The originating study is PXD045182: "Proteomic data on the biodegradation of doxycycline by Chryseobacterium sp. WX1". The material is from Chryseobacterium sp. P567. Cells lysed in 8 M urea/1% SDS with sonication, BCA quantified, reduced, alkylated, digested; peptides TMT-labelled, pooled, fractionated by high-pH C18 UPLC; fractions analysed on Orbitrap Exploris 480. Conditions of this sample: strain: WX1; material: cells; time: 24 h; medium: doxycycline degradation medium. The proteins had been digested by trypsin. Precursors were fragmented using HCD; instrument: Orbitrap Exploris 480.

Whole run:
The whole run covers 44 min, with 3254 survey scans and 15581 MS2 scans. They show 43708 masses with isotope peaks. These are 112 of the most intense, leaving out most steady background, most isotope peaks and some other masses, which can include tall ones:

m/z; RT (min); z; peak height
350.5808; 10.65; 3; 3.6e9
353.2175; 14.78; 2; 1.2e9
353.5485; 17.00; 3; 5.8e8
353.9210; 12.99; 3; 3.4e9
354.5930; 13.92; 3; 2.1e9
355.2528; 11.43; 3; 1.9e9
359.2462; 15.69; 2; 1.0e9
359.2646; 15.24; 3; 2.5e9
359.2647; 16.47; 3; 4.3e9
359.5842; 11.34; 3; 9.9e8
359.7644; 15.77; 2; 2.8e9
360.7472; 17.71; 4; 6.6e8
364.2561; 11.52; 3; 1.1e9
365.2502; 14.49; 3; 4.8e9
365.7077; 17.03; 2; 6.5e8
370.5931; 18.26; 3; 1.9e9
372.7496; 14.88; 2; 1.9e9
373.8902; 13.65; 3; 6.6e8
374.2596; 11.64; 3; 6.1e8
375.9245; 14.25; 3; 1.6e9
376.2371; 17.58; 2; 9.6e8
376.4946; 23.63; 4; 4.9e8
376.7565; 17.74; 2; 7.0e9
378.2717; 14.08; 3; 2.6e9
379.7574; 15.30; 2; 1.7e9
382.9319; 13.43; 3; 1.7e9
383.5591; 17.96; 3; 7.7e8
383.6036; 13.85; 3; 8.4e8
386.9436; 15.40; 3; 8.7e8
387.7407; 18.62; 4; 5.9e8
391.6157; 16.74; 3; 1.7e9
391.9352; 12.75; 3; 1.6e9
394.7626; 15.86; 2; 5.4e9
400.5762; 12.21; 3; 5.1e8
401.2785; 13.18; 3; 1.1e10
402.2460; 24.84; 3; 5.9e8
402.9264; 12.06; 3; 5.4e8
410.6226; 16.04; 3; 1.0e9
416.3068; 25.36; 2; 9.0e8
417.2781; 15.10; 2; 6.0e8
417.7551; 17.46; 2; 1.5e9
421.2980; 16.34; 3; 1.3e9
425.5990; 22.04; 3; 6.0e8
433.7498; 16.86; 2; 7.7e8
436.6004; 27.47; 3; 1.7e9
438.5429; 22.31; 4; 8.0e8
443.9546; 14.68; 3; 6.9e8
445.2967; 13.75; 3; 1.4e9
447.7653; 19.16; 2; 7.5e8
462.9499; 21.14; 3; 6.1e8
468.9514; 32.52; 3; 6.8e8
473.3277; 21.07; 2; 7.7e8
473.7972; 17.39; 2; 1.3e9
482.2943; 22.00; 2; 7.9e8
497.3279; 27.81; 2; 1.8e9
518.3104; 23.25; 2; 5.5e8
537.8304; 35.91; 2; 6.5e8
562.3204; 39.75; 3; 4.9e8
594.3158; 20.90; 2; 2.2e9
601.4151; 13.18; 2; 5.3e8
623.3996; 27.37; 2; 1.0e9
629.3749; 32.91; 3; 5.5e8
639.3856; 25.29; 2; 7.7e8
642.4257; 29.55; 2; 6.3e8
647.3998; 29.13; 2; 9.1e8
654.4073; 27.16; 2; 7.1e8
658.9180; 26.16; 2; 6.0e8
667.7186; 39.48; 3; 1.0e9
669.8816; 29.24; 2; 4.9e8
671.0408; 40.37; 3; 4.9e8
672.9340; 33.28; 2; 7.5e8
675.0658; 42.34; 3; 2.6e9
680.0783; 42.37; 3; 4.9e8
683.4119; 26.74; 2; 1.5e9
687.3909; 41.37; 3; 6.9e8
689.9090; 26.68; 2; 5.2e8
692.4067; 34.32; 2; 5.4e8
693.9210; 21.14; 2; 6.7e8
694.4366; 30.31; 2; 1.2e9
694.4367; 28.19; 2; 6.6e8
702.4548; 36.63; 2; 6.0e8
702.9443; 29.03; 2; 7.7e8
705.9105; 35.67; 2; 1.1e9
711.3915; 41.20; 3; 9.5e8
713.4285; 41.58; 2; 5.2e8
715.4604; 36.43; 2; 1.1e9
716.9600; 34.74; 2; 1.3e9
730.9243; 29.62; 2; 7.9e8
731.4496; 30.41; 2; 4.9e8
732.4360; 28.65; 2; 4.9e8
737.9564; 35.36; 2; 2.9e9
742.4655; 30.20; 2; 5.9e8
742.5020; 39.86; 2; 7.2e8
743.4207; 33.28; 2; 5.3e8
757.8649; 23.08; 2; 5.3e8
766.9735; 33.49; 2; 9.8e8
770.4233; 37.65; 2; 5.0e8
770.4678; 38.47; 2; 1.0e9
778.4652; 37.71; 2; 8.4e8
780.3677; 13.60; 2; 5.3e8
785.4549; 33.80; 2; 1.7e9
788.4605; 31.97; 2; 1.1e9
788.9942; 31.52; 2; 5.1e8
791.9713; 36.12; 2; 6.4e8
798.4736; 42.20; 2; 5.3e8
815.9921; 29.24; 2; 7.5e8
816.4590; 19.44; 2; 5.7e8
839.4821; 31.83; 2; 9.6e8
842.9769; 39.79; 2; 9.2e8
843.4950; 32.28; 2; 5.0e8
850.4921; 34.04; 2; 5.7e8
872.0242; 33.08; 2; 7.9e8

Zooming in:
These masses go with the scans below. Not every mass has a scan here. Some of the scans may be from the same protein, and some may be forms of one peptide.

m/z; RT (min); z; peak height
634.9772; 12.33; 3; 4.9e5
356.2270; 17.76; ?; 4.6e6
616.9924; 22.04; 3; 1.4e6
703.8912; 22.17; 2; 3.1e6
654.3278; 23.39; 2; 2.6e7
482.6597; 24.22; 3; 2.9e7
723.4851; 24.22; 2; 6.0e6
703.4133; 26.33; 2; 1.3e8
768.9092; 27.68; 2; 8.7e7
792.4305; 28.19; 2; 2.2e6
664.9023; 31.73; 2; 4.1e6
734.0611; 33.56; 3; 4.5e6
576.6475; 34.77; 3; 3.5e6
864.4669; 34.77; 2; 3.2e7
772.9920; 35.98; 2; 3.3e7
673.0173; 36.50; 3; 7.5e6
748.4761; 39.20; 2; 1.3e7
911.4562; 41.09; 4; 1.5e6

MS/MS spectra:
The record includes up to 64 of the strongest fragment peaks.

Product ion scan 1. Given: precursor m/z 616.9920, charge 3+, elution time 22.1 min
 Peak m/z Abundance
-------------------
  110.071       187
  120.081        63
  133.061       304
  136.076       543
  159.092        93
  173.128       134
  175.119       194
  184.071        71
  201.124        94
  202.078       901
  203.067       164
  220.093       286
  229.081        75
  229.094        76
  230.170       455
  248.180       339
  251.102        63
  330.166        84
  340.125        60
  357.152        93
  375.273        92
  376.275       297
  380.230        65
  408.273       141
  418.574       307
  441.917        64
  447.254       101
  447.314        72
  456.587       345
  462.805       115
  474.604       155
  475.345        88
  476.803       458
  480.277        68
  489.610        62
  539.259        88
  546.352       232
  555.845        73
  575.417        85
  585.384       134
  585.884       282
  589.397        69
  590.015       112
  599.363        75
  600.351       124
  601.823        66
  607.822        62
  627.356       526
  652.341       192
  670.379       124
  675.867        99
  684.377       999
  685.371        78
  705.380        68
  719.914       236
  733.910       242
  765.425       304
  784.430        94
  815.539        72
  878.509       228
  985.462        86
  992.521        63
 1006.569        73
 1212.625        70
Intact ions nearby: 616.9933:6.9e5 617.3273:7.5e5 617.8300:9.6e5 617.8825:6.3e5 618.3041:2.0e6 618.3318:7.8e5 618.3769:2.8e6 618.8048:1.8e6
Likeliest peptide: [TMT6plex]-K[TMT6plex]VEHWDNVYSN
Assignment confidence: 0.99
Other possibilities: n/a
From: TonB-dependent siderophore receptor (EU348_19685, A0A411DSC4, Chryseobacterium indologenes)
Fragment matches:
b7++ 684.38
imm. Y 136.08
b6++ 627.36
b4++ 476.80
cleaved tag 230.17
y1 133.06
y2 220.09
b8++ 733.91
imm. H 110.07
y2-NH3 203.07
b3++ 408.27
b7-NH3++ 675.87
imm. W 159.09
b3 815.54

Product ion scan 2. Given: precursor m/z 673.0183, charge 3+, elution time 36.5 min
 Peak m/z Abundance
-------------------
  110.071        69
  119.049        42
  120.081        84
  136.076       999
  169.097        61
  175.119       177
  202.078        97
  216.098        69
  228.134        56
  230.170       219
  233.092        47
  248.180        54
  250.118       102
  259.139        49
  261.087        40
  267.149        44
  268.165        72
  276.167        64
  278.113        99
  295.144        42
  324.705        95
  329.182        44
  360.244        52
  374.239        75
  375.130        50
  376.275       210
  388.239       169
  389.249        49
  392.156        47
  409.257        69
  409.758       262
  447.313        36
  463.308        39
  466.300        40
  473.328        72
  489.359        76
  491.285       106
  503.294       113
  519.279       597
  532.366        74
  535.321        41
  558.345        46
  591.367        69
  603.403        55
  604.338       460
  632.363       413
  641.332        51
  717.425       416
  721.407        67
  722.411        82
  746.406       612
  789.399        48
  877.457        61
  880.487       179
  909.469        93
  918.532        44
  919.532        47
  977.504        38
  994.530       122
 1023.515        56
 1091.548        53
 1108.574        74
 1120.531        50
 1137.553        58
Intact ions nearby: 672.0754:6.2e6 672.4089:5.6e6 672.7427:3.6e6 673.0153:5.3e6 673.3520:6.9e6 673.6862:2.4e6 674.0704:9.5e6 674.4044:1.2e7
Likeliest peptide: [TMT6plex]-GTMINYNNYITNLTR
Assignment confidence: 0.99
Other possibilities: n/a
From: SCP domain-containing protein (EU348_15680, A0A411DQ95, Chryseobacterium indologenes)
Fragment matches:
imm. Y 136.08
b5 746.41
b3 519.28
y5 604.34
y6 717.43
b4 632.36
cleaved tag 230.17
y7 880.49
y1 175.12
b2 388.24
y8 994.53
y4 503.29
a3 491.29
internal NY-CO 250.12
internal NY 278.11
b6 909.47
y9 1108.57
internal TN 216.10
y2 276.17
b8 1137.55
b7 1023.52
internal IN 228.13
y9-NH3 1091.55
a2 360.24
b8-NH3 1120.53
y2-NH3 259.14
y3 389.25
internal NYN 392.16
internal ITN 329.18
y8-NH3 977.50

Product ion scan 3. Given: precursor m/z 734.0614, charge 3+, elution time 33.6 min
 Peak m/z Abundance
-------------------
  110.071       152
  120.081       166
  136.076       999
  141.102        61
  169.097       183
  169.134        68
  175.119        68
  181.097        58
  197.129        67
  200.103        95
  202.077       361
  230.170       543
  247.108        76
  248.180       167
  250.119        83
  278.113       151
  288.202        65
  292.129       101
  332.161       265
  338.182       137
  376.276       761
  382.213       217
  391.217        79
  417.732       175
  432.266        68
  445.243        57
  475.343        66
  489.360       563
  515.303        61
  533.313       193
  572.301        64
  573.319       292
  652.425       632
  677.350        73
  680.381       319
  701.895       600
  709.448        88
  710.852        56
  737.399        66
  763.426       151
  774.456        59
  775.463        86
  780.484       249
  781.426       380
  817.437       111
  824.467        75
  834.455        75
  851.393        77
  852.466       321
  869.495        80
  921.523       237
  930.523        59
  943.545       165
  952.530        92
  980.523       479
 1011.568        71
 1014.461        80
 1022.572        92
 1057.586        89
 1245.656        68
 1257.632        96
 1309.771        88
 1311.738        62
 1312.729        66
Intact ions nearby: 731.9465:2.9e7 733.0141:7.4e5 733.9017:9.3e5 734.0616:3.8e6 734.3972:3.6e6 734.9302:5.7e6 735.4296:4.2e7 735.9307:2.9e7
Likeliest peptide: [TMT6plex]-TTTFTAQYNYQYLK[TMT6plex]
Assignment confidence: 0.99
Other possibilities: n/a
From: TonB-dependent siderophore receptor (EU348_19685, A0A411DSC4, Chryseobacterium indologenes)
Fragment matches:
imm. Y 136.08
y1 376.28
y3 652.43
y2 489.36
cleaved tag 230.17
b7 980.52
b5 781.43
b6 852.47
b4 680.38
y4 780.48
b3 533.31
imm. F 120.08
y5 943.55
internal YN 278.11
b5-H2O 763.43
internal QY 292.13
b9 1257.63
internal AQ 200.10
a7 952.53
y6 1057.59
internal YN-CO 250.12
b6-H2O 834.46
a6 824.47
b2 432.27
b3-H2O 515.30

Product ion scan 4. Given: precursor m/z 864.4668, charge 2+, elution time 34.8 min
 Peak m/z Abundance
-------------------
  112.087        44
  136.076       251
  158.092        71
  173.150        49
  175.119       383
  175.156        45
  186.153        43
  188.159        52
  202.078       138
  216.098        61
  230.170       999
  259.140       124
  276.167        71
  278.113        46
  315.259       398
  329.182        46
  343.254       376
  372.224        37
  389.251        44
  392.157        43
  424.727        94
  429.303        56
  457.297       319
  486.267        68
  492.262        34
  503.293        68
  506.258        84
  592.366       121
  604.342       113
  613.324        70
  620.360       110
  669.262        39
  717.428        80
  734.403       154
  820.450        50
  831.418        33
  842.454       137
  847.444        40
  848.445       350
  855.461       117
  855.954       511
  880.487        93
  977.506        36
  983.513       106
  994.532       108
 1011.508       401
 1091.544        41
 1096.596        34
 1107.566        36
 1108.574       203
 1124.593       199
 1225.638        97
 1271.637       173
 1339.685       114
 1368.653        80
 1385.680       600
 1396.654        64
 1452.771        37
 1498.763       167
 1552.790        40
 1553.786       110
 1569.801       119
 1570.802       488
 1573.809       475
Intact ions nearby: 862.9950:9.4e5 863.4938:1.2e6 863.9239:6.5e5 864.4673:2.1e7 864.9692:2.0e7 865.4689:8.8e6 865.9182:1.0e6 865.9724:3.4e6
Compared with scan 2, this peptide measures about 289.11 Da lighter. Recurring here: that scan's y2, y3, y4, y5, y6, y7, y8 and y9. Moved by the same mass: scan 2's b4 to 343.25 (b1 here), b5 to 457.30 (b2 here), b6 to 620.36 (b3 here), b7 to 734.40 (b4 here), b8 to 848.45 (b5 here).
Likeliest peptide: [TMT6plex]-INYNNYITNLTR
Assignment confidence: 0.99
Other possibilities: n/a
From: SCP domain-containing protein (EU348_15680, A0A411DQ95, Chryseobacterium indologenes)
Fragment matches:
cleaved tag 230.17
y11 1385.68
parent-NH3++ 855.95
b6 1011.51
a1 315.26
y1 175.12
b1 343.25
b5 848.45
b2 457.30
imm. Y 136.08
y9 1108.57
b7 1124.59
y10 1271.64
b4 734.40
y2-NH3 259.14
a3 592.37
parent-H2O++ 855.46
b9 1339.69
y5 604.34
b3 620.36
y8 994.53
a6 983.51
b8 1225.64
y7 880.49
y6 717.43
y11-NH3 1368.65
y2 276.17
y1-NH3 158.09
y4-NH3 486.27
y4 503.29
internal TN 216.10
a2 429.30
a5 820.45
internal NY 278.11
internal ITN 329.18
imm. R-NH3 112.09
y3 389.25
internal NYN 392.16
y9-NH3 1091.54
y3-NH3 372.22
b10 1452.77
b7-NH3 1107.57
y8-NH3 977.51
a7 1096.60
b5-NH3 831.42

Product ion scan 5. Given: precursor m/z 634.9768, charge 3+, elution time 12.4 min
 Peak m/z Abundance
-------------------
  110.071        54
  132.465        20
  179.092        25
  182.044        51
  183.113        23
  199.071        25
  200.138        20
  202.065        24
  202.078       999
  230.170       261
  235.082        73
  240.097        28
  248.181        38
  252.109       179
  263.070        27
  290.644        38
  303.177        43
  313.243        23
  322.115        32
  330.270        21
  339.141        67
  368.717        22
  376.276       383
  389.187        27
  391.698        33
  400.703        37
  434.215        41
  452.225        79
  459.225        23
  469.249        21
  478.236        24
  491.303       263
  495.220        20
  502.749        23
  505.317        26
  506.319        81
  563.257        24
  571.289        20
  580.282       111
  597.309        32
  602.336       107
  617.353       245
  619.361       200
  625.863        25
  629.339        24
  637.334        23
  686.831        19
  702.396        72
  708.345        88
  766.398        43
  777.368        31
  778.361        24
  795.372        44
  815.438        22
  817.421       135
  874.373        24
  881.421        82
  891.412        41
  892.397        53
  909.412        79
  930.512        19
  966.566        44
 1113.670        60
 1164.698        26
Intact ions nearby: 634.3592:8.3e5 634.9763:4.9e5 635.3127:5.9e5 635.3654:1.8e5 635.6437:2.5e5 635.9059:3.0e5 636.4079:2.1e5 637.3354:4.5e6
Likeliest peptide: NHSLQQSNIDM[Oxidation]QDK[TMT6plex]
Assignment confidence: 0.99
Other possibilities: n/a
From: histidine kinase (EU348_01795, A0A411DHV0, Chryseobacterium indologenes)
Fragment matches:
y1 376.28
y2 491.30
cleaved tag 230.17
y3 619.36
b2 252.11
y5-CH4SO 817.42
b5 580.28
y3-NH3 602.34
b6 708.35
y5 881.42
b4 452.23
b8 909.41
b2-NH3 235.08
y4-CH4SO 702.40
b3 339.14
imm. H 110.07
b8-NH3 892.40
b7 795.37
y4 766.40
b8-H2O 891.41
b4-H2O 434.22
b5++ 290.64
b3-NH3 322.12
b7-H2O 777.37
internal DM[Oxidation] 263.07
b7-H2O++ 389.19
b5-NH3 563.26
b9-H2O++ 502.75
y6-CH4SO 930.51

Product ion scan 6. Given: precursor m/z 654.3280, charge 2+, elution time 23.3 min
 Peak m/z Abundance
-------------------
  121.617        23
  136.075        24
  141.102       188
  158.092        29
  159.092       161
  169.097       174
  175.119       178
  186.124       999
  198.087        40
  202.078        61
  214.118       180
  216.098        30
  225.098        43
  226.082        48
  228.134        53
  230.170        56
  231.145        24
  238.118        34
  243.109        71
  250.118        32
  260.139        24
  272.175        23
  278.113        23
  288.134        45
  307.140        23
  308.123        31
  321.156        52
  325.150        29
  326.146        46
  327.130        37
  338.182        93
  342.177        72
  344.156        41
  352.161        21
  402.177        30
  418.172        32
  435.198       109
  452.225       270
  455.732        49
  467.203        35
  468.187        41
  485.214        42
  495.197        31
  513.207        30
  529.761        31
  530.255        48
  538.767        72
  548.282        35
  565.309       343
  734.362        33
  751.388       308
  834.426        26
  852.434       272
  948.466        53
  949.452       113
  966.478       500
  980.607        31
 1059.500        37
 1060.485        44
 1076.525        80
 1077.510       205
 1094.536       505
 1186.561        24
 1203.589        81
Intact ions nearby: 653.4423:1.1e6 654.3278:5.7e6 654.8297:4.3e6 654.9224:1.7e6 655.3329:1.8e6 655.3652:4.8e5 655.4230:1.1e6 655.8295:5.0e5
Likeliest peptide: NVQNTWINYR
Assignment confidence: 0.99
Other possibilities: n/a
From: TonB-dependent siderophore receptor (EU348_19685, A0A411DSC4, Chryseobacterium indologenes)
Fragment matches:
a2 186.12
y8 1094.54
y7 966.48
y4 565.31
y5 751.39
y6 852.43
y3 452.23
y8-NH3 1077.51
b2 214.12
y1 175.12
imm. W 159.09
y7-NH3 949.45
y3-NH3 435.20
y2 338.18
y8-H2O 1076.53
b3 342.18
y8-H2O++ 538.77
internal QN 243.11
y7-H2O 948.47
internal VQ 228.13
y2-NH3 321.16
internal QNT-H2O 326.15
internal TW 288.13
internal QNT 344.16
internal NT-H2O 198.09
y4-NH3 548.28
y5-NH3 734.36
internal NY-CO 250.12
internal NTW 402.18
internal NT 216.10
y1-NH3 158.09
b3-NH3 325.15
y6-H2O 834.43
imm. Y 136.08
internal TW-CO 260.14
internal NY 278.11

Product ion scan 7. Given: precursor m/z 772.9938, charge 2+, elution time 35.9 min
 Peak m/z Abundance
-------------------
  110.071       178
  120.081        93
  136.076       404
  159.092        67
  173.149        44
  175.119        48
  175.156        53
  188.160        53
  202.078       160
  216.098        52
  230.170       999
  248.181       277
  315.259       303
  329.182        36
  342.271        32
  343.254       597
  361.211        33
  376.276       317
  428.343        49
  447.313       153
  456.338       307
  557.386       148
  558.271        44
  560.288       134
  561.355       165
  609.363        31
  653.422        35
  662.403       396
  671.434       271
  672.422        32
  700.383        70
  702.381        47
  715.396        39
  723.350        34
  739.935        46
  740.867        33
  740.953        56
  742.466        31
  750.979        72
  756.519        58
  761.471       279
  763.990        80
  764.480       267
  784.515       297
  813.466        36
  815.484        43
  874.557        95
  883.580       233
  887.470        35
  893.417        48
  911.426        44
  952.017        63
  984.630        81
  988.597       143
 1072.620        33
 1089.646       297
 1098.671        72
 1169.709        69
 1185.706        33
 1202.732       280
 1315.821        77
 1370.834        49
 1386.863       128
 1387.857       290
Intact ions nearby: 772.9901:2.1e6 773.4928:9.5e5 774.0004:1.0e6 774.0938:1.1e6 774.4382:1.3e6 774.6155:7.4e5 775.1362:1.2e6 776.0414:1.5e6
Likeliest peptide: [TMT6plex]-IITNLVTNAK[TMT6plex]
Assignment confidence: 0.99
Other possibilities: n/a
From: histidine kinase (EU348_01795, A0A411DHV0, Chryseobacterium indologenes)
Fragment matches:
cleaved tag 230.17
b1 343.25
y4 662.40
y1 376.28
b2 456.34
a1 315.26
y8 1089.65
b5 784.52
y9 1202.73
y5 761.47
b4 671.43
parent-NH3++ 764.48
b6 883.58
y3 561.36
y2 447.31
b3 557.39
y7 988.60
y6 874.56
b7 984.63
parent-H2O++ 763.99
b8 1098.67
b9 1169.71
a5 756.52
internal TN 216.10
a2 428.34
internal ITN 329.18
b4-H2O 653.42
y8-NH3 1072.62
y9-NH3 1185.71

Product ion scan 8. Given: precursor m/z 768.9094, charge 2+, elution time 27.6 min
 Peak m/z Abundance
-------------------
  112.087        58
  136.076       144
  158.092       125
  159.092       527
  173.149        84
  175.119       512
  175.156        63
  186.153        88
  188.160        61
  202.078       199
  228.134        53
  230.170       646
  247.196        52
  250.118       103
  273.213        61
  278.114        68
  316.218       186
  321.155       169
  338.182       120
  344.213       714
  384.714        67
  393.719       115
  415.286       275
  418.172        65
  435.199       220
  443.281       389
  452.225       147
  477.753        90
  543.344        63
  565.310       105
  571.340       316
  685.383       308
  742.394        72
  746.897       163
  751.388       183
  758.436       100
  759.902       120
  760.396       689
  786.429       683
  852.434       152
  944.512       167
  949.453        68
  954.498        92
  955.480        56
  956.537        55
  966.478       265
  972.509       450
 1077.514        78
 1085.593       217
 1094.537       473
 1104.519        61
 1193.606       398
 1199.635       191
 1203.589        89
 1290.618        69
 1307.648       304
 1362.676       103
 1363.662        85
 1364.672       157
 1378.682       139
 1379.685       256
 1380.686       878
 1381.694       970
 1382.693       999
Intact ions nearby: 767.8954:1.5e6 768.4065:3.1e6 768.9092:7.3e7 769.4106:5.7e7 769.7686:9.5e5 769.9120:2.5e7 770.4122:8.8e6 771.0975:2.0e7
Compared with scan 6, the neutral mass is about 229.16 Da heavier. The peaks in common include that scan's y1, y2, y3, y4, y5, y6, y7 and y8. Moved by the same mass: scan 6's b2 to 443.28, b3 to 571.34.
Likeliest peptide: [TMT6plex]-NVQNTWINYR
Assignment confidence: 0.99
Other possibilities: n/a
From: TonB-dependent siderophore receptor (EU348_19685, A0A411DSC4, Chryseobacterium indologenes)
Fragment matches:
b1 344.21
parent-NH3++ 760.40
b5 786.43
cleaved tag 230.17
imm. W 159.09
y1 175.12
y8 1094.54
b6 972.51
y9 1193.61
b2 443.28
b3 571.34
b4 685.38
a2 415.29
y7 966.48
y3-NH3 435.20
b7 1085.59
b8 1199.64
a1 316.22
y5 751.39
y2-NH3 321.16
a6 944.51
y6 852.43
y3 452.23
imm. Y 136.08
y1-NH3 158.09
y2 338.18
parent-H2O++ 759.90
y4 565.31
internal NY-CO 250.12
a5 758.44
b6-H2O 954.50
y8-NH3 1077.51
internal NY 278.11
y7-NH3 949.45
a3 543.34
imm. R-NH3 112.09
b6-NH3 955.48
internal VQ 228.13

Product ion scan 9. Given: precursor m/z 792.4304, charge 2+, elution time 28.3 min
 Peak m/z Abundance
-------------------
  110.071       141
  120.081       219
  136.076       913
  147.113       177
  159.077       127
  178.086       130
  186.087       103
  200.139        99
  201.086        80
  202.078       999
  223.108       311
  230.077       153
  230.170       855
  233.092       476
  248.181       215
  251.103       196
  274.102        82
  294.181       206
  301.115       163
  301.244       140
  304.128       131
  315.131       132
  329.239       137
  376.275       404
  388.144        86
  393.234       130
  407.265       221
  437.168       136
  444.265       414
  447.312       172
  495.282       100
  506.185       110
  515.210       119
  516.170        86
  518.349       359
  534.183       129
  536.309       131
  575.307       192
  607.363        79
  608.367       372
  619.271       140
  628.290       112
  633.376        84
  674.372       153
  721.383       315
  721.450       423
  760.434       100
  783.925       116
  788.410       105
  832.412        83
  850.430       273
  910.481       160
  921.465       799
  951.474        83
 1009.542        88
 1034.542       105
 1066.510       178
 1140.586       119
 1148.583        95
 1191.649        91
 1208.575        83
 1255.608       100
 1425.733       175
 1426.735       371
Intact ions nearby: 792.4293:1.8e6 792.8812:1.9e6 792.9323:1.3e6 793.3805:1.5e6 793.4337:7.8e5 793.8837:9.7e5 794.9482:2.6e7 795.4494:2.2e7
Likeliest peptide: [TMT6plex]-VDMVNYDAAK[TMT6plex]
Assignment confidence: 0.99
Other possibilities: n/a
From: histidine kinase (EU348_01795, A0A411DHV0, Chryseobacterium indologenes)
Fragment matches:
imm. Y 136.08
cleaved tag 230.17
b2 444.27
y1 376.28
y3 518.35
b3 575.31
b7 1066.51
y2 447.31
y6 910.48
b4 674.37
a1 301.24
b1 329.24
y8 1140.59
parent-NH3++ 783.93
b5 788.41
y9 1255.61
y7 1009.54
y4 633.38
b6 951.47
b9 1208.58

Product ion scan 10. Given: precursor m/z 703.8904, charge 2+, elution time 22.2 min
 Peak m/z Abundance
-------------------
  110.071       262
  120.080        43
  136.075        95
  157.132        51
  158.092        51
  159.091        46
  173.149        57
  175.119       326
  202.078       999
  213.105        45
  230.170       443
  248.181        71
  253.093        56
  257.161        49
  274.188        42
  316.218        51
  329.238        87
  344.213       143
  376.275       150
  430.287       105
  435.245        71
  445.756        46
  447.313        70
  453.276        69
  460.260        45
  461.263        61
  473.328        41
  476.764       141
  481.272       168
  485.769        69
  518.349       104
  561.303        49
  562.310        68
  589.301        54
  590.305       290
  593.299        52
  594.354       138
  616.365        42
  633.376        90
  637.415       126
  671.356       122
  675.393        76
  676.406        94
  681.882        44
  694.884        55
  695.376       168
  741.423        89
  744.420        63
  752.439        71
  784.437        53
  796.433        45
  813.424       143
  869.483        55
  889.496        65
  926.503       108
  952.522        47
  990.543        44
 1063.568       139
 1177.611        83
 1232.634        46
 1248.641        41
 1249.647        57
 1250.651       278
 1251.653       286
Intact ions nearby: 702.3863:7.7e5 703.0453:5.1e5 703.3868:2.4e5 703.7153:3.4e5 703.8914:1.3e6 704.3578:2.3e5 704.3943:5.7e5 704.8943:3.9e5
Likeliest peptide: [TMT6plex]-NHIFQTYVR
Assignment confidence: 0.99
Other possibilities: n/a
From: TonB-dependent siderophore receptor (EU348_19685, A0A411DSC4, Chryseobacterium indologenes)
Fragment matches:
cleaved tag 230.17
y1 175.12
imm. H 110.07
b2 481.27
parent-NH3++ 695.38
y6 813.42
b1 344.21
b6-H2O++ 476.76
y8 1063.57
b3 594.35
y7 926.50
imm. Y 136.08
b4 741.42
b5++ 435.25
b6++ 485.77
a2 453.28
parent-H2O++ 694.88
b5 869.48
y1-NH3 158.09
a1 316.22
y2-NH3 257.16
b6-H2O 952.52
imm. F 120.08
y2 274.19

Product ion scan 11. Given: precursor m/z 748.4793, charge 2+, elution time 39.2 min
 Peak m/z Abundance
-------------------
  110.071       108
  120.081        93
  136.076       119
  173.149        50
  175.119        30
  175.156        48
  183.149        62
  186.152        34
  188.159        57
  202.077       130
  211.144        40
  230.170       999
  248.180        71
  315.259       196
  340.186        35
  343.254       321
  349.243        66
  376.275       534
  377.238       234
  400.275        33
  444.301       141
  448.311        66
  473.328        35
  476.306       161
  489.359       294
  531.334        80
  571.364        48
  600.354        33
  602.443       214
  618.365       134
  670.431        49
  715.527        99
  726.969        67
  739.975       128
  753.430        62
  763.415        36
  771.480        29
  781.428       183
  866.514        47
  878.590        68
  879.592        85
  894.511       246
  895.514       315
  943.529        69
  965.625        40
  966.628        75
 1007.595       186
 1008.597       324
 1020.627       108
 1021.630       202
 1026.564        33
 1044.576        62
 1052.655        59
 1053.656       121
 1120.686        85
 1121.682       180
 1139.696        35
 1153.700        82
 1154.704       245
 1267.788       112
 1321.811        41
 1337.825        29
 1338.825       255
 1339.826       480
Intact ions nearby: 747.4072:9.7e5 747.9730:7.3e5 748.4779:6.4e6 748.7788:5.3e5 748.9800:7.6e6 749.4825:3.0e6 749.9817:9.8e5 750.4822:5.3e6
Likeliest peptide: [TMT6plex]-LTSSYLLLK[TMT6plex]
Assignment confidence: 0.99
Other possibilities: n/a
From: histidine kinase (EU348_01795, A0A411DHV0, Chryseobacterium indologenes)
Fragment matches:
cleaved tag 230.17
y1 376.28
b1 343.25
y2 489.36
b6 894.51
y3 602.44
a1 315.26
b7 1007.60
b5 781.43
b2 444.30
b4 618.37
imm. Y 136.08
y4 715.53
b8 1120.69
y8 1153.70
b3 531.33
y5 878.59
a5 753.43
y7 1052.66
a6 866.51
y6 965.63
b5-H2O 763.42
b4-H2O 600.35

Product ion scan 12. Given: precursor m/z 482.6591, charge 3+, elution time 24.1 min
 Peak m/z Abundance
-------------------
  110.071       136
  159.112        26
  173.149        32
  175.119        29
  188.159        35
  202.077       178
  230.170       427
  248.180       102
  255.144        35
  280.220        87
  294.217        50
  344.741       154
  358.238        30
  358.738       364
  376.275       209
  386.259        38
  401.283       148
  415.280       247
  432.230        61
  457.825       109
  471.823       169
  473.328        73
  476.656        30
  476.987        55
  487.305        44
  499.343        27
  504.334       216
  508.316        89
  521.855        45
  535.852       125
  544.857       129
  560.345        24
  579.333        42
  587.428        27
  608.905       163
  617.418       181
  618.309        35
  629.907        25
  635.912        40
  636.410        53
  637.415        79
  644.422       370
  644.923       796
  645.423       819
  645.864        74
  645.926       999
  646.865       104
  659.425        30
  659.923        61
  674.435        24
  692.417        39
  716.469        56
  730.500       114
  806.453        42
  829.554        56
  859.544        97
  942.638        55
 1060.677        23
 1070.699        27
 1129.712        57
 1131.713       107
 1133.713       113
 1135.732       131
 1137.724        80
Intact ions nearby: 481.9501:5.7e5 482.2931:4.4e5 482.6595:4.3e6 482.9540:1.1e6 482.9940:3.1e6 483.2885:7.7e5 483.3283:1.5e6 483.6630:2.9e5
Likeliest peptide: [TMT6plex]-K[TMT6plex]Q[Deamidated]IIAGK[TMT6plex]
Assignment confidence: 0.98
Other possibilities: n/a
From: DUF1343 domain-containing protein (EU348_04140, A0A411DJ62, Chryseobacterium indologenes)
Fragment matches:
cleaved tag 230.17
b2++ 358.74
b3++ 415.28
y3 504.33
y1 376.28
y4 617.42
b4++ 471.82
b6++ 535.85
y5 730.50
y6 859.54
b3 829.55
b2 716.47
parent-NH3+++ 476.99
b4 942.64
b1++ 294.22
y3-NH3 487.31
parent-H2O+++ 476.66
b6 1070.70
b1 587.43

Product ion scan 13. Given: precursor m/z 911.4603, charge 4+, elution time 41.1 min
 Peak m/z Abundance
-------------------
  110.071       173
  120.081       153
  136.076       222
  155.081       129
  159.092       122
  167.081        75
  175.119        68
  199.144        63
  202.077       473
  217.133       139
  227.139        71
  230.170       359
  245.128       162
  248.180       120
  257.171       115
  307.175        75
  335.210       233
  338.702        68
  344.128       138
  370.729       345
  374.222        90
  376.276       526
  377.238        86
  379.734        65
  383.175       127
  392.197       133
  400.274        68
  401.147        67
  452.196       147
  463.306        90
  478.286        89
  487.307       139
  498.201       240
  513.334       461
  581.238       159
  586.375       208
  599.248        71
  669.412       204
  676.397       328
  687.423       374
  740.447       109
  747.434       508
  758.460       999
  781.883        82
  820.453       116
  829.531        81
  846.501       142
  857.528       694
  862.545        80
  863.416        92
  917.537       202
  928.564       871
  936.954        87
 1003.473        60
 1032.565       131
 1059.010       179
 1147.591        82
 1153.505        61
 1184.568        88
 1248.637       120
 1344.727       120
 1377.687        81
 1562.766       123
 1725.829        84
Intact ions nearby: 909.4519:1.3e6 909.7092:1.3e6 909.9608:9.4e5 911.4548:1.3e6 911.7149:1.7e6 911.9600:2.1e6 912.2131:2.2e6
Likeliest peptide: [TMT6plex]-GISVTAVAPGPMDTPFFYGQETDDAVAYHK[TMT6plex]
Assignment confidence: 0.99
Other possibilities: n/a
From: SDR family oxidoreductase (EG352_21310, A0AAD0YZA7, Chryseobacterium indologenes)
Fragment matches:
b6 758.46
b8 928.56
b7 857.53
y1 376.28
y4 747.43
y2 513.33
b5 687.42
cleaved tag 230.17
y3 676.40
internal PGPMD 498.20
imm. Y 136.08
b4 586.38
b5-H2O 669.41
y6 917.54
y16++ 1059.01
imm. H 110.07
internal PF 245.13
imm. F 120.08
y5 846.50
internal PF-CO 217.13
b3 487.31
internal PMD 344.13
internal PFF 392.20
y7 1032.57
internal PG 155.08
internal PGPM 383.18
y12 1562.77
y9 1248.64
y2++ 257.17
b6-H2O 740.45
y13++ 863.42
y4++ 374.22
y14++ 936.95
y13 1725.83
y8 1147.59
y12++ 781.88
a7 829.53
y10 1377.69
internal PGPMDT 599.25
b2 400.27
y3++ 338.70
internal GPMD 401.15

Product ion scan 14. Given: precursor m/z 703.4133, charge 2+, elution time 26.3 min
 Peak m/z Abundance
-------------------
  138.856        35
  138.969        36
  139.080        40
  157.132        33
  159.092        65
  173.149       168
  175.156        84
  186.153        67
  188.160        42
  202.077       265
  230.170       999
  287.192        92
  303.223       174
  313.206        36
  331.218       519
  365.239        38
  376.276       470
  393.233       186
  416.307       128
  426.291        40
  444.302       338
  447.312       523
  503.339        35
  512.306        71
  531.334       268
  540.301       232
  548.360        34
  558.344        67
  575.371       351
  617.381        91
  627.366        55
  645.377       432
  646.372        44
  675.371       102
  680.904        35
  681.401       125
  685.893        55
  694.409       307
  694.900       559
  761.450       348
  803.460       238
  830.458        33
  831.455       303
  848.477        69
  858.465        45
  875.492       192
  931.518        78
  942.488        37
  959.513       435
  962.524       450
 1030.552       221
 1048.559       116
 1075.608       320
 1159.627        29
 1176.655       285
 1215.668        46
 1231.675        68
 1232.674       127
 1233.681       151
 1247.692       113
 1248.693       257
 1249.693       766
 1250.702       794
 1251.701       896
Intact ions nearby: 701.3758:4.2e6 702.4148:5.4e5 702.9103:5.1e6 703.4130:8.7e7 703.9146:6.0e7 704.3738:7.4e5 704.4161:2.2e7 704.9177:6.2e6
Likeliest peptide: [TMT6plex]-TLSNWQAK[TMT6plex]
Assignment confidence: 0.99
Other possibilities: n/a
From: TonB-dependent siderophore receptor (EU348_19685, A0A411DSC4, Chryseobacterium indologenes)
Fragment matches:
cleaved tag 230.17
parent-NH3++ 694.90
y2 447.31
b1 331.22
y1 376.28
y6 962.52
b6 959.51
b4 645.38
y3 575.37
y4 761.45
b2 444.30
y7 1075.61
parent-H2O++ 694.41
b5 831.46
b3 531.33
a5 803.46
b7 1030.55
y5 875.49
a1 303.22
a2 416.31
a4 617.38
a6 931.52
y3-NH3 558.34
imm. W 159.09
b4-H2O 627.37
y5-NH3 858.47
b2-H2O 426.29
b6-NH3 942.49
a3 503.34

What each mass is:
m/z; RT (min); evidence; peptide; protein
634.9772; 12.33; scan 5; NHSLQQSNIDM[Oxidation]QDK[TMT6plex]; histidine kinase (A0A411DHV0)
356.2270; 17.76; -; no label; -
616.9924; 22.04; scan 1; [TMT6plex]-K[TMT6plex]VEHWDNVYSN; TonB-dependent siderophore receptor (A0A411DSC4)
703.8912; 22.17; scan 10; [TMT6plex]-NHIFQTYVR; TonB-dependent siderophore receptor (A0A411DSC4)
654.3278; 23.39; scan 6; NVQNTWINYR; TonB-dependent siderophore receptor (A0A411DSC4)
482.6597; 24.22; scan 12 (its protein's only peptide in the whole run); [TMT6plex]-K[TMT6plex]Q[Deamidated]IIAGK[TMT6plex]; DUF1343 domain-containing protein (A0A411DJ62) (rests on one peptide)
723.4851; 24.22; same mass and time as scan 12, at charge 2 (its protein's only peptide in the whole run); [TMT6plex]-K[TMT6plex]Q[Deamidated]IIAGK[TMT6plex]; DUF1343 domain-containing protein (A0A411DJ62) (rests on one peptide)
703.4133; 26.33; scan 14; [TMT6plex]-TLSNWQAK[TMT6plex]; TonB-dependent siderophore receptor (A0A411DSC4)
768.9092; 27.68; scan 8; [TMT6plex]-NVQNTWINYR; TonB-dependent siderophore receptor (A0A411DSC4)
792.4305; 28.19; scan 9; [TMT6plex]-VDMVNYDAAK[TMT6plex]; histidine kinase (A0A411DHV0)
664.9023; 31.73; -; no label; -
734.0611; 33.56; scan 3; [TMT6plex]-TTTFTAQYNYQYLK[TMT6plex]; TonB-dependent siderophore receptor (A0A411DSC4)
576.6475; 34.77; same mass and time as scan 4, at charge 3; [TMT6plex]-INYNNYITNLTR; SCP domain-containing protein (A0A411DQ95)
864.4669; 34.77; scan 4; [TMT6plex]-INYNNYITNLTR; SCP domain-containing protein (A0A411DQ95)
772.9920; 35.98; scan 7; [TMT6plex]-IITNLVTNAK[TMT6plex]; histidine kinase (A0A411DHV0)
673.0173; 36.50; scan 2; [TMT6plex]-GTMINYNNYITNLTR; SCP domain-containing protein (A0A411DQ95)
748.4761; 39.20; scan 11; [TMT6plex]-LTSSYLLLK[TMT6plex]; histidine kinase (A0A411DHV0)
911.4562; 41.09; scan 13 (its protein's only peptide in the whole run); [TMT6plex]-GISVTAVAPGPMDTPFFYGQETDDAVAYHK[TMT6plex]; SDR family oxidoreductase (A0AAD0YZA7) (rests on one peptide)

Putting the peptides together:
- Scans 1, 3, 6, 8, 10 and 14: 5 peptides of TonB-dependent siderophore receptor (EU348_19685, A0A411DSC4, Chryseobacterium indologenes). These scans cover residues 93-103, 234-247, 330-337, 340-348 and 614-623 of its 718 residues.
- Scans 2 and 4: 2 peptides of SCP domain-containing protein (EU348_15680, A0A411DQ95, Chryseobacterium indologenes). These scans cover residues 114-128 of its 193 residues.
- Scans 5, 7, 9 and 11: 4 peptides of histidine kinase (EU348_01795, A0A411DHV0, Chryseobacterium indologenes). These scans cover residues 40-53, 133-142, 146-154 and 384-393 of its 484 residues.